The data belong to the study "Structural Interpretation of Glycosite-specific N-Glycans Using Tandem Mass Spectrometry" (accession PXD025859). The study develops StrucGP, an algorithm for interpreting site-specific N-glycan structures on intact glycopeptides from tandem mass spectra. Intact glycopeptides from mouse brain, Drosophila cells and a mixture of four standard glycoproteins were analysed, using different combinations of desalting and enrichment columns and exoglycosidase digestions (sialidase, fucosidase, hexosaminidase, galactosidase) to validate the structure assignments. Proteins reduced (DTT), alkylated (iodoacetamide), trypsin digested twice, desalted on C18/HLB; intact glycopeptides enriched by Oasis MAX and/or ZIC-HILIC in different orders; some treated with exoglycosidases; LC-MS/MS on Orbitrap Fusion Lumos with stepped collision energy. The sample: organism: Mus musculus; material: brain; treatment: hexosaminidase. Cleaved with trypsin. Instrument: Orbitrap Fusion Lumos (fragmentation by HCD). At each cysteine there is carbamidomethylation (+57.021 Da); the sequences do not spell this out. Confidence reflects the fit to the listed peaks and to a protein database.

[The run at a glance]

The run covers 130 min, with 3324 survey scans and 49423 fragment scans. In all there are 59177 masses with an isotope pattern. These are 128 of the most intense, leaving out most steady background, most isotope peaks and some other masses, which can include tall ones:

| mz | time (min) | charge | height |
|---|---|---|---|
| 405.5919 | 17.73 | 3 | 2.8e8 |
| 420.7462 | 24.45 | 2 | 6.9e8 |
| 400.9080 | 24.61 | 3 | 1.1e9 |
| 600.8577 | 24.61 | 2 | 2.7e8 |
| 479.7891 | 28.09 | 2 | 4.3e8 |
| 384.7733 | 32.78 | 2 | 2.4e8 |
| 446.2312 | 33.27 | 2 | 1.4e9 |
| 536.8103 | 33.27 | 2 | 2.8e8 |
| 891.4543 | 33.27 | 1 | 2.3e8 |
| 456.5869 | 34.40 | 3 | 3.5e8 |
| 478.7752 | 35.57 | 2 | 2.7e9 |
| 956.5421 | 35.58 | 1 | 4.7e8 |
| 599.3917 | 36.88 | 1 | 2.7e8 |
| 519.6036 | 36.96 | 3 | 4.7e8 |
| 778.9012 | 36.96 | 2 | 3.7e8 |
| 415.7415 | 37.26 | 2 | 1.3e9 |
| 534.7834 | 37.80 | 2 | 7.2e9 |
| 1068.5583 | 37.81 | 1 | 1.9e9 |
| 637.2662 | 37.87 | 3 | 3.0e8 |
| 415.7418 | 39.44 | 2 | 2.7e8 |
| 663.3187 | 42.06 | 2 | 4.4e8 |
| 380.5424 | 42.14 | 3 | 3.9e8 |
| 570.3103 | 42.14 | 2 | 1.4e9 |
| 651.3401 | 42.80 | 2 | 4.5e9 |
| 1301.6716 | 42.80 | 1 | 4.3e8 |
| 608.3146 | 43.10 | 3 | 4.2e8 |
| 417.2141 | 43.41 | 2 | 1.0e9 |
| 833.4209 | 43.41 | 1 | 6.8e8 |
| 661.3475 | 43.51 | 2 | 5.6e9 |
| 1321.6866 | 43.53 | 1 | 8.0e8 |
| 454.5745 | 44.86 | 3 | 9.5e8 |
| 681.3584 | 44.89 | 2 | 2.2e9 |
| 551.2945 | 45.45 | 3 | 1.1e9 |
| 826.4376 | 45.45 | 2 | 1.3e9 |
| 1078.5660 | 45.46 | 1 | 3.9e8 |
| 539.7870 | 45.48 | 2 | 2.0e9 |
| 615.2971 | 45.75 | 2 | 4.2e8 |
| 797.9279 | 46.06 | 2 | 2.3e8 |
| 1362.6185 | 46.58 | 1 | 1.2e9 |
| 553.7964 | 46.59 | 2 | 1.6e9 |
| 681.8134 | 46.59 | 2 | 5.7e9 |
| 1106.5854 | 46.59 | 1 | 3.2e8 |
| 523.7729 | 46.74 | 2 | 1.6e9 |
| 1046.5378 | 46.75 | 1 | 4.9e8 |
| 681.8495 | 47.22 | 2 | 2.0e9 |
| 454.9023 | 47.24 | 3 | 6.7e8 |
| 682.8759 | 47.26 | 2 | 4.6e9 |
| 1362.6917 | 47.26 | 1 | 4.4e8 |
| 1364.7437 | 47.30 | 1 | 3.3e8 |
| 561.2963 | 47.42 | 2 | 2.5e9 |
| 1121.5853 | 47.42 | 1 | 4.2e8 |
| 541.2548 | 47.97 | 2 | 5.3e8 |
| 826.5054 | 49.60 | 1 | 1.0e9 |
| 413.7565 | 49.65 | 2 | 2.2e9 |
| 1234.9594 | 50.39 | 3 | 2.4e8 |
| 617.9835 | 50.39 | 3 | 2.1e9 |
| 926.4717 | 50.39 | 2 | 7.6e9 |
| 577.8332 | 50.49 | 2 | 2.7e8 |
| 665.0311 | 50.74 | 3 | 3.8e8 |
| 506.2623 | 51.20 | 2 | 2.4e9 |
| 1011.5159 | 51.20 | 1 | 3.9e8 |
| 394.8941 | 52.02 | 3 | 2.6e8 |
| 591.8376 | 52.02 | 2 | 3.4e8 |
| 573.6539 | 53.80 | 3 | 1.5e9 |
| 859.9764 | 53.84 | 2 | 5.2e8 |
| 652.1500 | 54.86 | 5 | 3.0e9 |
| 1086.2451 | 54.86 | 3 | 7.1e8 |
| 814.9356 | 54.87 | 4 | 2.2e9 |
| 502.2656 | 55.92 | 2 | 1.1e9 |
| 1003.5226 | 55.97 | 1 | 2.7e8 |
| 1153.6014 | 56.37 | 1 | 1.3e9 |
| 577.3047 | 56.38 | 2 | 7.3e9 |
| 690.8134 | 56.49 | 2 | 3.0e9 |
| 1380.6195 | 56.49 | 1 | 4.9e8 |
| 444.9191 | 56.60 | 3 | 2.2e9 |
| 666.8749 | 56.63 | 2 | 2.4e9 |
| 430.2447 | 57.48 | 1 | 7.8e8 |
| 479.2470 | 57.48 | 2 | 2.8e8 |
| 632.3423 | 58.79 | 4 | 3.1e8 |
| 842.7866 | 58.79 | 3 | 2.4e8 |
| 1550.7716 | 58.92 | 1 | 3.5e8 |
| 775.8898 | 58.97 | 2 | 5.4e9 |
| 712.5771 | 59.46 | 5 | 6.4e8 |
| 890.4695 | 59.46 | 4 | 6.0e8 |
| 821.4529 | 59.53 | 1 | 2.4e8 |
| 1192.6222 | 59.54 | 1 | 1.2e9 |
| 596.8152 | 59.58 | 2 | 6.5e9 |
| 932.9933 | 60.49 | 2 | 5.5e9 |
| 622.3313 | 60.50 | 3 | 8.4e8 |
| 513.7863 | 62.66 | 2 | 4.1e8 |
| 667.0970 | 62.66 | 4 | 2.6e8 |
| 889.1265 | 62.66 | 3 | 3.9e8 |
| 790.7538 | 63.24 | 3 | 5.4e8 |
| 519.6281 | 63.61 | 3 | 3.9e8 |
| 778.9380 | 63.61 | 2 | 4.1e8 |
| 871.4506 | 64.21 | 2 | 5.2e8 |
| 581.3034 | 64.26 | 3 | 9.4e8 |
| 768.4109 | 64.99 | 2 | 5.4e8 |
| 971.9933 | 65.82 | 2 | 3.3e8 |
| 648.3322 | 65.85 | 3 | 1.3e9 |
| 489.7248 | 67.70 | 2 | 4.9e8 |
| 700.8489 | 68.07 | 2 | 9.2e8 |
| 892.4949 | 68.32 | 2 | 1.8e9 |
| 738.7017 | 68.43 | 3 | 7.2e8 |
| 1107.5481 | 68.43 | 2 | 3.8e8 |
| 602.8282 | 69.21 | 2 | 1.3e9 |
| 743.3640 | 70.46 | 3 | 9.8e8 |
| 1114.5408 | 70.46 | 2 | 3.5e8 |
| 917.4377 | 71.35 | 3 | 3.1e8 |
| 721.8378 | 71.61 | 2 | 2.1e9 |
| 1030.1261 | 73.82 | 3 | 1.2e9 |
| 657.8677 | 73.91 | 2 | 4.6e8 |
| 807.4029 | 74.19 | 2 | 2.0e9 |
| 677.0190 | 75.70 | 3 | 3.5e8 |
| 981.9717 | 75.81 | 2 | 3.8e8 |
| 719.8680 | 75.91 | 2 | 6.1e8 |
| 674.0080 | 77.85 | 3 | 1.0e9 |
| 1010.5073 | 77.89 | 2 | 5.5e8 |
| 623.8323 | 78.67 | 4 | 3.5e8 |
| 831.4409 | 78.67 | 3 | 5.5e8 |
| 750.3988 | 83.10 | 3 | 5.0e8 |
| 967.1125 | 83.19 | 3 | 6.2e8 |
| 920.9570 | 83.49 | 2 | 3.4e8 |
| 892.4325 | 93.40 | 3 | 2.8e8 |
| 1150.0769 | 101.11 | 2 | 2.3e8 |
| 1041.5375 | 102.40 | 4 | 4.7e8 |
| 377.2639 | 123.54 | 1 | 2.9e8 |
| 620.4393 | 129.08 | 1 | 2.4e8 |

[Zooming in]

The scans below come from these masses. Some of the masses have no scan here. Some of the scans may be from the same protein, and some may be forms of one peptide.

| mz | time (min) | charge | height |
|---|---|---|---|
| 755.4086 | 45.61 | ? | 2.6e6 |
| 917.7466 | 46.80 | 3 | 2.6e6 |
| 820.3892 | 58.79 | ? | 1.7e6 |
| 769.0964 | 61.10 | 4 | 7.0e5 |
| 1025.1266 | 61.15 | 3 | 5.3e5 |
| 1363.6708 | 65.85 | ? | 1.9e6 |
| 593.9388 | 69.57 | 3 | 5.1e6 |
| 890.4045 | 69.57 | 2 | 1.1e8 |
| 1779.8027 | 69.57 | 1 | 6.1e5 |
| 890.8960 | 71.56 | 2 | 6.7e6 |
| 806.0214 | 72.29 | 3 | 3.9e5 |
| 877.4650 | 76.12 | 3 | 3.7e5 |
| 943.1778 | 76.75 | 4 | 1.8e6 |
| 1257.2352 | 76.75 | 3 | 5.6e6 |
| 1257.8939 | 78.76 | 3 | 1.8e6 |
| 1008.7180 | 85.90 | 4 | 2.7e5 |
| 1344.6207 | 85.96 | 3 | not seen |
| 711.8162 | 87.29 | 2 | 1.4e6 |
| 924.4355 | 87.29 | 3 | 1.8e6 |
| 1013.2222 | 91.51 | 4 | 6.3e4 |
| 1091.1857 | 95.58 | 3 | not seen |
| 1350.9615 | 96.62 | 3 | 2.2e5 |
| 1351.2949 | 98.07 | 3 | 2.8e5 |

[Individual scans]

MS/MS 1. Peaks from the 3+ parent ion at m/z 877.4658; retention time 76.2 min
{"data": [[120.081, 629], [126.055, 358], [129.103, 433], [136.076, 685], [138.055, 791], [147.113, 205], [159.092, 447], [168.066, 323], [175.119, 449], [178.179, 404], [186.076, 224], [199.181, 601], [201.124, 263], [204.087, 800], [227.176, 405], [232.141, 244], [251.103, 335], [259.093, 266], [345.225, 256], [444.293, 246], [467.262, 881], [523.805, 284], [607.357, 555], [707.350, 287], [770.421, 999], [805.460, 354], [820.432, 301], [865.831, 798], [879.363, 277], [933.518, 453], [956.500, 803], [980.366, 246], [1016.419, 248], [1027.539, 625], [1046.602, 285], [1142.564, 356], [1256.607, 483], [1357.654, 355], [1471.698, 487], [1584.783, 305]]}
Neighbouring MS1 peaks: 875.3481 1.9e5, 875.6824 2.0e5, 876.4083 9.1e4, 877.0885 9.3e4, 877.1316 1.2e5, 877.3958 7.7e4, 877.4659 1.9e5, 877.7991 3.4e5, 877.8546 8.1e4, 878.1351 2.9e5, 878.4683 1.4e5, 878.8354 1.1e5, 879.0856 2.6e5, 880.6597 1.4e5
Sequences that fit:
- M(ox)DFLLALLLGSSLYLQAAAEFDGR: 0.90
Source protein: Nephronectin (NPNT, A0AAA9SAW4, Bos taurus)
Identified fragments: 175.119 -> y1, 232.141 -> y2, 1584.783 -> y15, 707.350 -> b6, 820.432 -> b7, 933.518 -> b8, 1046.602 -> b9, 120.081 -> imm F, 136.076 -> imm Y

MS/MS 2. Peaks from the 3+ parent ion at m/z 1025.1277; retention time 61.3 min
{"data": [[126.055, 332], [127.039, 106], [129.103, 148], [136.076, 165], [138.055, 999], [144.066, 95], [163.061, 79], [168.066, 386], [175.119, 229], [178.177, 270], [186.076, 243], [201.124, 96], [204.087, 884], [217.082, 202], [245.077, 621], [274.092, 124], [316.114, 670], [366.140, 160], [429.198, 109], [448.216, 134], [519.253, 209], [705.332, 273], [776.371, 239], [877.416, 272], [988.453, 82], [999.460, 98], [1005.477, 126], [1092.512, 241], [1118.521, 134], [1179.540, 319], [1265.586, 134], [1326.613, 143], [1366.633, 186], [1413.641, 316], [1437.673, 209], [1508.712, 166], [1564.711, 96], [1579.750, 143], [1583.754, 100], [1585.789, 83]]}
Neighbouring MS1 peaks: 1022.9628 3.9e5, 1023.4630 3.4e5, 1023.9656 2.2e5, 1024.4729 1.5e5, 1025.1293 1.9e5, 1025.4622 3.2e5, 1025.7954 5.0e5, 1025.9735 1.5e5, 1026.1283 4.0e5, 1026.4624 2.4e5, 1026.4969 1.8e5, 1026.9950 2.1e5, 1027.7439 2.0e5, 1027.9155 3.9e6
Sequences that fit:
- DEALEDEDSKKDDGISFSSQTAWAGSER: 0.99
Source protein: Eukaryotic translation initiation factor 2 subunit 2 (Eif2s2, Q99L45)
Identified fragments: 175.119 -> y1, 448.216 -> y4, 519.253 -> y5, 705.332 -> y6, 776.371 -> y7, 877.416 -> y8, 1005.477 -> y9, 1092.512 -> y10, 1179.540 -> y11, 1326.613 -> y12, 1413.641 -> y13, 1583.754 -> y15, 245.077 -> b2, 316.114 -> b3, 429.198 -> b4, 988.453 -> y9-NH3, 1508.712 -> y14-H2O, 217.082 -> a2, 201.124 -> internal IS

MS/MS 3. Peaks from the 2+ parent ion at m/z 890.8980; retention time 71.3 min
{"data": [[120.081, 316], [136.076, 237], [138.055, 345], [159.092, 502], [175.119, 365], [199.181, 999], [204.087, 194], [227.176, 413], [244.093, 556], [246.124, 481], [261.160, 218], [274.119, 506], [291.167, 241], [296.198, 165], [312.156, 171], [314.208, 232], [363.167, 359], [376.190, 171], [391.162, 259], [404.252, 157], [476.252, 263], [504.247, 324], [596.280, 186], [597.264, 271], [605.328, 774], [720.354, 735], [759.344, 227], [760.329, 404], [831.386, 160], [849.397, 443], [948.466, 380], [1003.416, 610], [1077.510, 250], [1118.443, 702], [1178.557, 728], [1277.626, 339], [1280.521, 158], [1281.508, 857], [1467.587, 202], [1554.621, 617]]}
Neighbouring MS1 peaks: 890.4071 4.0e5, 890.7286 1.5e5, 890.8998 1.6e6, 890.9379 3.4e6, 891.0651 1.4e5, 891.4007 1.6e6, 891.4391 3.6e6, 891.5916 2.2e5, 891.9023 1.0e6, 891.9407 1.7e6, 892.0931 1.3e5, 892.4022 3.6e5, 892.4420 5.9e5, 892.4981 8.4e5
Sequences that fit:
- LISWYDNEYGYSN(deam)R: 0.55
- LISWYDN(deam)EYGYSNR: 0.30
These differ only in where the modification sits.
Source protein: Glyceraldehyde-3-phosphate dehydrogenase (Gapdh, P16858) (or a close relative)
Identified fragments (top candidate): 175.119 -> y1, 597.264 -> y5, 760.329 -> y6, 1003.416 -> y8, 1118.443 -> y9, 1281.508 -> y10, 1467.587 -> y11, 1554.621 -> y12, 227.176 -> b2, 314.208 -> b3, 296.198 -> b3-H2O, 199.181 -> a2, 244.093 -> internal NE, 246.124 -> internal SW-CO, 274.119 -> internal SW, 136.076 -> imm Y, 159.092 -> imm W

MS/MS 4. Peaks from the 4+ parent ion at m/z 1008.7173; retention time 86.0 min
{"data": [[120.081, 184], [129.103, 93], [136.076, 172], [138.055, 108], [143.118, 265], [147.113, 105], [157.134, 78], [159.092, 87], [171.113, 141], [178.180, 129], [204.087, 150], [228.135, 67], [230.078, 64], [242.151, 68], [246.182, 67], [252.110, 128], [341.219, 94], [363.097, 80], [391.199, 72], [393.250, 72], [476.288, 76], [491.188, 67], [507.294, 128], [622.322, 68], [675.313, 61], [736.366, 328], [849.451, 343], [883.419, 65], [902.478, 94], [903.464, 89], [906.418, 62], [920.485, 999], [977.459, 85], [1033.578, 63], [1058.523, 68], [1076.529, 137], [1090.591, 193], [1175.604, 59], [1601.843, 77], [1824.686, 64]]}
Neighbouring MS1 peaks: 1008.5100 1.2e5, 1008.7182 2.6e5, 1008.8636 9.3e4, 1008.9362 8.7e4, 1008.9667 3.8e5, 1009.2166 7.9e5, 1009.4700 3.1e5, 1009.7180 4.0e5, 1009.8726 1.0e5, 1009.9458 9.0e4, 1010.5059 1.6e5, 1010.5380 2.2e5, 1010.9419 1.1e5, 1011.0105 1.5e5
Sequences that fit: no peptide assigned

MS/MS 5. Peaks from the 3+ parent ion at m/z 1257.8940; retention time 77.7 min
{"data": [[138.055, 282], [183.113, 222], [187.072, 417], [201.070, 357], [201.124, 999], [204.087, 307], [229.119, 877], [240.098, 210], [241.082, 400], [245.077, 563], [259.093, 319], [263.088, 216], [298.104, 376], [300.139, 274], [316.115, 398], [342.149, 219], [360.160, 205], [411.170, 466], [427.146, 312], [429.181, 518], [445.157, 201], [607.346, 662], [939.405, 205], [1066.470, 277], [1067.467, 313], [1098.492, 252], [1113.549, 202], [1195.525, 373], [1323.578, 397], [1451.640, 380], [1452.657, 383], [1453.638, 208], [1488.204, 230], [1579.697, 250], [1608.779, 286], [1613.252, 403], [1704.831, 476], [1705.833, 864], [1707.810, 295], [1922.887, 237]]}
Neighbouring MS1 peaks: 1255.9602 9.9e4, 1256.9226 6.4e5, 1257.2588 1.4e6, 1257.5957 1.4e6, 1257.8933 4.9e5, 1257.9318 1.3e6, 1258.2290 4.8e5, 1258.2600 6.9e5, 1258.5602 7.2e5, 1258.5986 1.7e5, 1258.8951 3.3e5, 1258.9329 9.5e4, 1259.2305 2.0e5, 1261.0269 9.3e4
Sequences that fit:
- AACEQLHQ(deam)QQQQQQEETTAATLLLQGEEEGEED picked at isotope +1: 0.40
- AACEQ(deam)LHQQQQQQQEETTAATLLLQ(deam)GEEEGEED: 0.05
- AACEQLHQ(deam)QQQQQQEETTAATLLLQ(deam)GEEEGEED: 0.05
Source protein: Transcriptional activator protein Pur-alpha (Pura, P42669), if the peptide is right
Identified fragments (top candidate): 263.088 -> y2, 939.405 -> b8, 1067.467 -> b9, 1195.525 -> b10, 1323.578 -> b11, 1451.640 -> b12, 1579.697 -> b13, 245.077 -> y2-H2O

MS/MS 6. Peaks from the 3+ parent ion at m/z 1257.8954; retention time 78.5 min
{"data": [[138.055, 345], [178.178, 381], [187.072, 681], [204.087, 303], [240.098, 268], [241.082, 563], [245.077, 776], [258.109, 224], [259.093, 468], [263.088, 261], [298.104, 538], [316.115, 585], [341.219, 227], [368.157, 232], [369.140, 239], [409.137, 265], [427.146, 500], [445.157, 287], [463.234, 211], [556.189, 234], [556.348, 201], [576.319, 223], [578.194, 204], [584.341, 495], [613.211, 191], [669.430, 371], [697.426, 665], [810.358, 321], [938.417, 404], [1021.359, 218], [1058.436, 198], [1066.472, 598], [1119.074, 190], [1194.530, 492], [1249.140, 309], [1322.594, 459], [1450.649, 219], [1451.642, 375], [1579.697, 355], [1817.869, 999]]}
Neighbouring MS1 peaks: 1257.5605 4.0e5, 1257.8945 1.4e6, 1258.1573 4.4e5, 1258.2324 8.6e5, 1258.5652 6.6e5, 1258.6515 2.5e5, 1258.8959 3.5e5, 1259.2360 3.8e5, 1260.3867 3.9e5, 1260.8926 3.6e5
Sequences that fit:
- AACEQLHQQQQQ(deam)QQEETTAATLLLQGEEEGEED picked at isotope +1: 0.85
Source protein: Transcriptional activator protein Pur-alpha (Pura, P42669)
Identified fragments: 263.088 -> y2, 578.194 -> y5, 1021.359 -> y9, 810.358 -> b7, 938.417 -> b8, 1066.472 -> b9, 1194.530 -> b10, 1322.594 -> b11, 1451.642 -> b12, 1579.697 -> b13, 245.077 -> y2-H2O, 298.104 -> internal GEE-H2O, 316.115 -> internal GEE, 445.157 -> internal GEEE

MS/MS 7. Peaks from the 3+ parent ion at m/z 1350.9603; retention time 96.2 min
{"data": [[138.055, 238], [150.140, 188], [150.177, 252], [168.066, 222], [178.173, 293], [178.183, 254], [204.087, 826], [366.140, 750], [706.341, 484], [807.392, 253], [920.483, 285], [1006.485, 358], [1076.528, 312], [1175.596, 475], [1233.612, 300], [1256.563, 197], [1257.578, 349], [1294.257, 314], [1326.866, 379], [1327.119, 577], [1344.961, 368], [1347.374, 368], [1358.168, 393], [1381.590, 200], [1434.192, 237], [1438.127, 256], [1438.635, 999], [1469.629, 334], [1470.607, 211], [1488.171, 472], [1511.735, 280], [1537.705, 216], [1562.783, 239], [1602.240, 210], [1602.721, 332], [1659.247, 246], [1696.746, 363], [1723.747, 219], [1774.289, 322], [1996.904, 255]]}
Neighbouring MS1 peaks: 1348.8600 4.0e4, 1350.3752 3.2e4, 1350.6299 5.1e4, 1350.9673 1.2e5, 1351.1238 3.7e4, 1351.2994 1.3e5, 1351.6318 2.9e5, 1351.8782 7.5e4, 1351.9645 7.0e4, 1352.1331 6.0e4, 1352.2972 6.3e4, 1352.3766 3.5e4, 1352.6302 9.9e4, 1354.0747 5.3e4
Sequences that fit:
- GILGYTEDQVVSCDFNSN(deam)SHSSTFDAGAGIALNDNFVK: 0.25
- GILGYTEDQVVSCDFN(deam)SNSHSSTFDAGAGIALNDNFVK: 0.25
These differ only in where the modification sits.
Source protein: Glyceraldehyde-3-phosphate dehydrogenase (Gapdh, P16858), if the peptide is right
Identified fragments (top candidate): 920.483 -> y8, 1257.578 -> y24++, 1438.635 -> y27++, 1488.171 -> y28++, 1659.247 -> y31++, 1723.747 -> y32++, 1774.289 -> y33++, 1256.563 -> y35+++, 1294.257 -> y36+++, 1076.528 -> b10, 1175.596 -> b11, 1537.705 -> b14, 1381.590 -> b25++, 1344.961 -> p-H2O+++

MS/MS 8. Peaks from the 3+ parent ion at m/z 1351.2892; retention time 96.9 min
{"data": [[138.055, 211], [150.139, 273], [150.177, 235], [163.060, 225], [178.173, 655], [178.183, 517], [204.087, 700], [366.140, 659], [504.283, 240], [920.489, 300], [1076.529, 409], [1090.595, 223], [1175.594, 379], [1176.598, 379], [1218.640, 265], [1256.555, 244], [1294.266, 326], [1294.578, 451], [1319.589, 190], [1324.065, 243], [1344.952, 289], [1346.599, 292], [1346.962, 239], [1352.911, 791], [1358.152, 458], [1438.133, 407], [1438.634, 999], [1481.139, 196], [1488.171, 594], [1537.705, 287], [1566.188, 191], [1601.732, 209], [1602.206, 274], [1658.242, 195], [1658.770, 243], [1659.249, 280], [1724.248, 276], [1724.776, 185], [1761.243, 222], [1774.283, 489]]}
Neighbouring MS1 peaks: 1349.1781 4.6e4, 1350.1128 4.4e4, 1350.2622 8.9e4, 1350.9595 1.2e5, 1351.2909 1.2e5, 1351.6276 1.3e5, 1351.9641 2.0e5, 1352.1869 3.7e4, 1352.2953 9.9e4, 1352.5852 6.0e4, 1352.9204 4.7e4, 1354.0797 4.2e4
Sequences that fit:
- GILGYTEDQVVSCDFN(deam)SNSHSSTFDAGAGIALNDNFVK picked at isotope +1: 0.70
Source protein: Glyceraldehyde-3-phosphate dehydrogenase (Gapdh, P16858), if the peptide is right
Identified fragments: 920.489 -> y8, 1090.595 -> y10, 1218.640 -> y12, 1438.634 -> y27++, 1488.171 -> y28++, 1601.732 -> y30++, 1659.249 -> y31++, 1774.283 -> y33++, 1256.555 -> y35+++, 504.283 -> b5, 1076.529 -> b10, 1175.594 -> b11, 1537.705 -> b14, 1324.065 -> b24++, 1481.139 -> b28++, 1566.188 -> b30++, 1658.242 -> b32++, 1344.952 -> p-H2O+++, 1176.598 -> b11 isotope

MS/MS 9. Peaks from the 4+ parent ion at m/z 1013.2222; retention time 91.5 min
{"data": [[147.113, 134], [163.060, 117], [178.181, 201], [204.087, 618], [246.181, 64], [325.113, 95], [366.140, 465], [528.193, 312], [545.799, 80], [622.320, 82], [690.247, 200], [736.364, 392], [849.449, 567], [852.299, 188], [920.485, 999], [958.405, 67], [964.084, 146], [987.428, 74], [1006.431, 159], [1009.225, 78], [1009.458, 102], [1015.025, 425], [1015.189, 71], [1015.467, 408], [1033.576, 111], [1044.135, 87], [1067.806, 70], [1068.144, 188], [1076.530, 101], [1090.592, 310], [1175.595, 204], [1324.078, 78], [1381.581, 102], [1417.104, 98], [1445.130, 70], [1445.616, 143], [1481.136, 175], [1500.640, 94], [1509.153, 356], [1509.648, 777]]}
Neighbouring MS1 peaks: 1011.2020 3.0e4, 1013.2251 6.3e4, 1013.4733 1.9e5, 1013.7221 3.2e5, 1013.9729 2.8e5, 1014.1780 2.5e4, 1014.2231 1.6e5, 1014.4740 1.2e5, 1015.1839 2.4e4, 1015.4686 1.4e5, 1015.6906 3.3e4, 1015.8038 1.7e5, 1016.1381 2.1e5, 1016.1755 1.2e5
Sequences that fit:
- GILGYTEDQVVSCDFNSNSHSSTFDAGAGIALNDNFVK: 0.90
Source protein: Glyceraldehyde-3-phosphate dehydrogenase (Gapdh, P16858)
Identified fragments: 147.113 -> y1, 246.181 -> y2, 622.320 -> y5, 736.364 -> y6, 849.449 -> y7, 920.485 -> y8, 1033.576 -> y9, 1090.592 -> y10, 545.799 -> y10++, 1076.530 -> b10, 1175.595 -> b11, 1445.130 -> b27++, 1509.153 -> b29++, 1500.640 -> b29-NH3++, 1509.648 -> b29++ isotope

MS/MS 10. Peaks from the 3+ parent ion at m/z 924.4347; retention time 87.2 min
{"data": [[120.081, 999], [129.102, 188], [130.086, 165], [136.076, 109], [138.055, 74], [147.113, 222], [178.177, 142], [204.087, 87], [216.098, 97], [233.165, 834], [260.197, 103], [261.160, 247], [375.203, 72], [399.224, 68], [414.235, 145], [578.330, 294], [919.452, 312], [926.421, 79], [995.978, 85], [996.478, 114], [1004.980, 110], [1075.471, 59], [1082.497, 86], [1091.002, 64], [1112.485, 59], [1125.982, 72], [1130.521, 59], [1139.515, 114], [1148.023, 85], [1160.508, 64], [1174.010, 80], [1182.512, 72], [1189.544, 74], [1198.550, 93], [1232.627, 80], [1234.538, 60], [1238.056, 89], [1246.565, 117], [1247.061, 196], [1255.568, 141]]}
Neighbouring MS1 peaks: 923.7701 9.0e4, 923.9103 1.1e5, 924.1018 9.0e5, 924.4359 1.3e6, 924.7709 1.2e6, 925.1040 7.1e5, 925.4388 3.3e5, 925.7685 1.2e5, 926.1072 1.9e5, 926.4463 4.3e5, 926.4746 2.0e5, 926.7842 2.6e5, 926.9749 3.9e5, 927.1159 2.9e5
Sequences that fit: unassigned

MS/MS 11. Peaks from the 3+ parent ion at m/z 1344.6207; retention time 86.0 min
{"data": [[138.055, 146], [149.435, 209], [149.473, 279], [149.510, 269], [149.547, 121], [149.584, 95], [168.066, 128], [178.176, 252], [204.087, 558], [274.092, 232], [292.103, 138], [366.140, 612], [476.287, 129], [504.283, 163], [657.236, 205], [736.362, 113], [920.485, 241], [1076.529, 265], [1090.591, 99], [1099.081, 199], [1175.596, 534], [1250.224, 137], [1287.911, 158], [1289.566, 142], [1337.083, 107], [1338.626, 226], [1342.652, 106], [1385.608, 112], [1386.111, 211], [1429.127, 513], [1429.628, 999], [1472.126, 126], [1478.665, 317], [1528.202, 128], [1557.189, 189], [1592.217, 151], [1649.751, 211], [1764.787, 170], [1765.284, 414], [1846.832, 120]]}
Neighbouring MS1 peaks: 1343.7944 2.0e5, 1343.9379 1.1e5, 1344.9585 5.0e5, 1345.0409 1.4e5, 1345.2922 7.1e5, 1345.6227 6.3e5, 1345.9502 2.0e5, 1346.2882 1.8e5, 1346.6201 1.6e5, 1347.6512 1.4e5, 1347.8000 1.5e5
Sequences that fit: no peptide assigned

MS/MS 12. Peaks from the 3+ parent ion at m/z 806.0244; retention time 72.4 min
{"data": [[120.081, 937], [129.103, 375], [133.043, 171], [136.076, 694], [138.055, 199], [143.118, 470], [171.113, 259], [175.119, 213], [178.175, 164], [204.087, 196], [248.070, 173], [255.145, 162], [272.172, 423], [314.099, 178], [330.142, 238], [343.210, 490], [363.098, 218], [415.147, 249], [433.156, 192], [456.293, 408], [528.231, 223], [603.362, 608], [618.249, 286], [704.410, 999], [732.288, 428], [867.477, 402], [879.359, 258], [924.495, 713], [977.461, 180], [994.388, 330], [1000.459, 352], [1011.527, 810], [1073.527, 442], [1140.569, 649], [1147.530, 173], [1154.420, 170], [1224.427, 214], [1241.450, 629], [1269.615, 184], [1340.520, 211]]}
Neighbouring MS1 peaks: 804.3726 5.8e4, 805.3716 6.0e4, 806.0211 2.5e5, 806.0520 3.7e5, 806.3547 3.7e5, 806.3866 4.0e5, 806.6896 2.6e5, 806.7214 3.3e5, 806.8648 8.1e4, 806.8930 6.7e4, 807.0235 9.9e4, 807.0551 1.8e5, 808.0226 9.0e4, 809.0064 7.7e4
Sequences that fit:
- GILGYTEDQVVSCDFNSNSHSS: 0.90
Source protein: Glyceraldehyde-3-phosphate dehydrogenase (Gapdh, P16858)
Identified fragments: 330.142 -> y3, 618.249 -> y6, 732.288 -> y7, 879.359 -> y8, 994.388 -> y9, 1154.420 -> y10, 1241.450 -> y11, 1340.520 -> y12, 171.113 -> b2, 977.461 -> b9, 1224.427 -> y11-NH3, 143.118 -> a2, 363.098 -> internal SCD, 120.081 -> imm F, 133.043 -> imm C(cam), 136.076 -> imm Y

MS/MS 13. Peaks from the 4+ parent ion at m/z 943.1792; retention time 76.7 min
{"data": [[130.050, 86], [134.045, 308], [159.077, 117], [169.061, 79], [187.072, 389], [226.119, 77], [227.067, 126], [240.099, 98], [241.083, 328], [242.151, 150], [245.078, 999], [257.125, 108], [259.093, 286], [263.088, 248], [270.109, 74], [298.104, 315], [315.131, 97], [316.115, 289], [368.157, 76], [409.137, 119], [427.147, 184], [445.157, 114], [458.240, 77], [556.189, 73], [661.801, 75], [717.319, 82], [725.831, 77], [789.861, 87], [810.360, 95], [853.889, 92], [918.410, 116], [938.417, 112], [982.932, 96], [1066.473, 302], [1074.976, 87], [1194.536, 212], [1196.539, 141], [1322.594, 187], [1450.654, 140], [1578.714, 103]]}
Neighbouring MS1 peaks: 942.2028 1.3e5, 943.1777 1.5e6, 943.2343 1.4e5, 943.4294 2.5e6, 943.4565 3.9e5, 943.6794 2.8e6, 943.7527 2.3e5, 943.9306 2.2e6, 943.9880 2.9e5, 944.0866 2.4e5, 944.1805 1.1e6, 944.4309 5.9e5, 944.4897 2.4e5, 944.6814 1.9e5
Sequences that fit:
- AACEQLHQQQQQQQEETTAATLLLQGEEEGEED: 0.90
Source protein: Transcriptional activator protein Pur-alpha (Pura, P42669)
Identified fragments: 134.045 -> y1, 263.088 -> y2, 810.360 -> b7, 938.417 -> b8, 1066.473 -> b9, 1194.536 -> b10, 1322.594 -> b11, 661.801 -> b11++, 1450.654 -> b12, 725.831 -> b12++, 1578.714 -> b13, 789.861 -> b13++, 853.889 -> b14++, 918.410 -> b15++, 982.932 -> b16++, 245.078 -> y2-H2O, 717.319 -> b12-NH3++, 1074.976 -> b18-H2O++, 1196.539 -> b21-H2O++, 159.077 -> internal GE-CO, 169.061 -> internal GE-H2O, 187.072 -> internal GE, 241.083 -> internal EE-H2O, 242.151 -> internal QL, 257.125 -> internal QQ, 259.093 -> internal EE, 298.104 -> internal GEE-H2O, 315.131 -> internal QGE, 316.115 -> internal GEE, 445.157 -> internal GEEE

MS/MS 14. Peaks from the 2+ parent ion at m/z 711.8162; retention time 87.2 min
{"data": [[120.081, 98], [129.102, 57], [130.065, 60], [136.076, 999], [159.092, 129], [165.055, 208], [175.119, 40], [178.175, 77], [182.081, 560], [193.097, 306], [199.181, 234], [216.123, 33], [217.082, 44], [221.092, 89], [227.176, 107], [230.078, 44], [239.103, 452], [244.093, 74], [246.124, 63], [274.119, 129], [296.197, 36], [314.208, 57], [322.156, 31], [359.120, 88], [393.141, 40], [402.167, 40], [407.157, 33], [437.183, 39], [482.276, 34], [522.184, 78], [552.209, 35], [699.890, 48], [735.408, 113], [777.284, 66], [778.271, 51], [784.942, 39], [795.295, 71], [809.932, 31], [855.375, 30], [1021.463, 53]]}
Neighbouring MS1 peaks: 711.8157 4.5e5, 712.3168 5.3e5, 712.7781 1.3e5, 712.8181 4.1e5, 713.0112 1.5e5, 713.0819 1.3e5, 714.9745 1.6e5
Sequences that fit:
- LISWYDNEYGY: 0.99
Source protein: Glyceraldehyde-3-phosphate dehydrogenase (Gapdh, P16858) (or a close relative)
Identified fragments: 182.081 -> y1, 239.103 -> y2, 402.167 -> y3, 227.176 -> b2, 314.208 -> b3, 1021.463 -> b8, 221.092 -> y2-H2O, 296.197 -> b3-H2O, 482.276 -> b4-H2O, 199.181 -> a2, 230.078 -> internal DN, 244.093 -> internal NE, 246.124 -> internal SW-CO, 274.119 -> internal SW, 359.120 -> internal DNE, 393.141 -> internal YDN, 407.157 -> internal NEY, 437.183 -> internal SWY, 522.184 -> internal YDNE, 552.209 -> internal SWYD, 136.076 -> imm Y, 159.092 -> imm W

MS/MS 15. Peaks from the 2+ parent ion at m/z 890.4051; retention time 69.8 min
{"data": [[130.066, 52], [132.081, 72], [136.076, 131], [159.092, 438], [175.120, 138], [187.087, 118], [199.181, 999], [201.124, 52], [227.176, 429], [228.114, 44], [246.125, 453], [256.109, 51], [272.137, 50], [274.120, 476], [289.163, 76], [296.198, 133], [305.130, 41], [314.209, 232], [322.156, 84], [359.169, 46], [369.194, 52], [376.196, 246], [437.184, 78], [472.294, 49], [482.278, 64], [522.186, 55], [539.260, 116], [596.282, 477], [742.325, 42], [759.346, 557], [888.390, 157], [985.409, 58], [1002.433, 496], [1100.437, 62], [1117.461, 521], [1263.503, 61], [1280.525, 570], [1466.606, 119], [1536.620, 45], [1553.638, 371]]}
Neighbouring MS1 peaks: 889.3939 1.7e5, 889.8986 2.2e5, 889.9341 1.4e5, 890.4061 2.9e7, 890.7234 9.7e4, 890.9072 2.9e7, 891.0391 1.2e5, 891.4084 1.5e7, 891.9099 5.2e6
Relative to scan 14, this peptide measures about 357.18 Da heavier. Shared peaks include that scan's b2 and b3. Moved by the same mass: that scan's y1 to 539.260 (y4 here), y2 to 596.282 (y5 here), y3 to 759.346 (y6 here).
Sequences that fit:
- LISWYDNEYGYSNR: 0.99
Source protein: Glyceraldehyde-3-phosphate dehydrogenase (Gapdh, P16858) (or a close relative)
Identified fragments: 175.120 -> y1, 289.163 -> y2, 376.196 -> y3, 539.260 -> y4, 596.282 -> y5, 759.346 -> y6, 888.390 -> y7, 1002.433 -> y8, 1117.461 -> y9, 1280.525 -> y10, 1466.606 -> y11, 1553.638 -> y12, 227.176 -> b2, 314.209 -> b3, 272.137 -> y2-NH3, 359.169 -> y3-NH3, 742.325 -> y6-NH3, 985.409 -> y8-NH3, 1100.437 -> y9-NH3, 1263.503 -> y10-NH3, 1536.620 -> y12-NH3, 296.198 -> b3-H2O, 482.278 -> b4-H2O, 199.181 -> a2, 201.124 -> internal IS, 246.125 -> internal SW-CO, 256.109 -> internal SW-H2O, 274.120 -> internal SW, 437.184 -> internal SWY, 522.186 -> internal YDNE, 136.076 -> imm Y, 159.092 -> imm W

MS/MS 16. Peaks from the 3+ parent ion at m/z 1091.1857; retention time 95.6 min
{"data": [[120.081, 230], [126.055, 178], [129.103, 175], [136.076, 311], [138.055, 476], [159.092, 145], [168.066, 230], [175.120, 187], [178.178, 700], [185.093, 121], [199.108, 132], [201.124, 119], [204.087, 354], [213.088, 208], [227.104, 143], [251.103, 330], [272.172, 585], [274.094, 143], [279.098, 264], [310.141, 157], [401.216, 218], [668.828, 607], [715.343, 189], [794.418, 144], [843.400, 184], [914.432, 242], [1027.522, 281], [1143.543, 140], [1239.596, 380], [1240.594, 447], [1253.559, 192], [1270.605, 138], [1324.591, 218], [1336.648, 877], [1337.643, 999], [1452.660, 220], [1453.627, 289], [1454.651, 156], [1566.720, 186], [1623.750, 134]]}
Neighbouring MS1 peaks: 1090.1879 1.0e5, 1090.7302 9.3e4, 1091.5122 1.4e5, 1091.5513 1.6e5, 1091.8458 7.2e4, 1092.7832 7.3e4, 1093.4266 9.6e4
Sequences that fit:
- DYLGDFIEHYAQ(deam)LGPSQPPDLAQAQDEPR: 0.80
- DYLGDFIEHYAQLGPSQPPDLAQAQDEPR picked at isotope +1: 0.15
A deamidated peptide is hard to tell from a heavier isotope of the unmodified one.
Source protein: Transcriptional activator protein Pur-alpha (Pura, P42669)
Identified fragments (top candidate): 175.120 -> y1, 272.172 -> y2, 401.216 -> y3, 715.343 -> y6, 843.400 -> y7, 914.432 -> y8, 1027.522 -> y9, 1239.596 -> y11, 1336.648 -> y12, 668.828 -> y12++, 279.098 -> b2, 1253.559 -> b10, 1324.591 -> b11, 1453.627 -> b12, 1566.720 -> b13, 1623.750 -> b14, 1270.605 -> b23-NH3++, 251.103 -> a2, 185.093 -> internal PS, 199.108 -> internal EP-CO, 213.088 -> internal PD, 227.104 -> internal EP, 310.141 -> internal PPD, 120.081 -> imm F, 136.076 -> imm Y, 1240.594 -> y11 isotope, 1337.643 -> y12 isotope

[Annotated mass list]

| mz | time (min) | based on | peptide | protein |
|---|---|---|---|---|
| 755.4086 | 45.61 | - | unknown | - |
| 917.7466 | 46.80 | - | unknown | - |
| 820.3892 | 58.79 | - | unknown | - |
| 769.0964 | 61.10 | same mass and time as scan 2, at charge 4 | DEALEDEDSKKDDGISFSSQTAWAGSER | Eif2s2 |
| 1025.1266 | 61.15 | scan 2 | DEALEDEDSKKDDGISFSSQTAWAGSER | Eif2s2 |
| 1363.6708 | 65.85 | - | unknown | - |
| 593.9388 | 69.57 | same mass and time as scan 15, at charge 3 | LISWYDNEYGYSNR | Gapdh (or a close relative) |
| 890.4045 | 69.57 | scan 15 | LISWYDNEYGYSNR | Gapdh (or a close relative) |
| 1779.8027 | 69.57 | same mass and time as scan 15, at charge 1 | LISWYDNEYGYSNR | Gapdh (or a close relative) |
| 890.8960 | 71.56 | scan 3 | LISWYDNEYGYSN(deam)R (site uncertain) | Gapdh (or a close relative) |
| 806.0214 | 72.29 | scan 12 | GILGYTEDQVVSCDFNSNSHSS | Gapdh |
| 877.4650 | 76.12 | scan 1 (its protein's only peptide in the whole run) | M(ox)DFLLALLLGSSLYLQAAAEFDGR | NPNT (rests on one peptide) |
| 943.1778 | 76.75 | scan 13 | AACEQLHQQQQQQQEETTAATLLLQGEEEGEED | Pura |
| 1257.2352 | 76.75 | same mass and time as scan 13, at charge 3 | AACEQLHQQQQQQQEETTAATLLLQGEEEGEED | Pura |
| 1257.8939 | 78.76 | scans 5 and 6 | AACEQLHQQQQQ(deam)QQEETTAATLLLQGEEEGEED picked at isotope +1 | Pura |
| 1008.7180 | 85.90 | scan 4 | unknown | - |
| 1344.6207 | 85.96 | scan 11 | unknown | - |
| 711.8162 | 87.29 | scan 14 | LISWYDNEYGY | Gapdh (or a close relative) |
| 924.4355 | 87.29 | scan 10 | unknown | - |
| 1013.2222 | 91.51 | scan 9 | GILGYTEDQVVSCDFNSNSHSSTFDAGAGIALNDNFVK | Gapdh |
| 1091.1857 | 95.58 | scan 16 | DYLGDFIEHYAQ(deam)LGPSQPPDLAQAQDEPR (uncertain) | Pura |
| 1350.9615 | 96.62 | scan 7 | GILGYTEDQVVSCDFNSN(deam)SHSSTFDAGAGIALNDNFVK (only a guess) | Gapdh, if the peptide is right |
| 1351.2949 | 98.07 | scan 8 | GILGYTEDQVVSCDFN(deam)SNSHSSTFDAGAGIALNDNFVK picked at isotope +1 (uncertain) | Gapdh, if the peptide is right |

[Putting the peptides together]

- Scans 3, 9, 12, 14 and 15: 4 peptides of Glyceraldehyde-3-phosphate dehydrogenase (Gapdh, P16858). These scans cover residues 270-321 of its 333 residues. 2 of the peptides could also come from a close relative. Scans 7 and 8 may belong here too.
- Scans 6, 13 and 16: 2 peptides of Transcriptional activator protein Pur-alpha (Pura, P42669). These scans cover residues 111-139 and 289-321 of its 321 residues. Scan 5 may belong here too.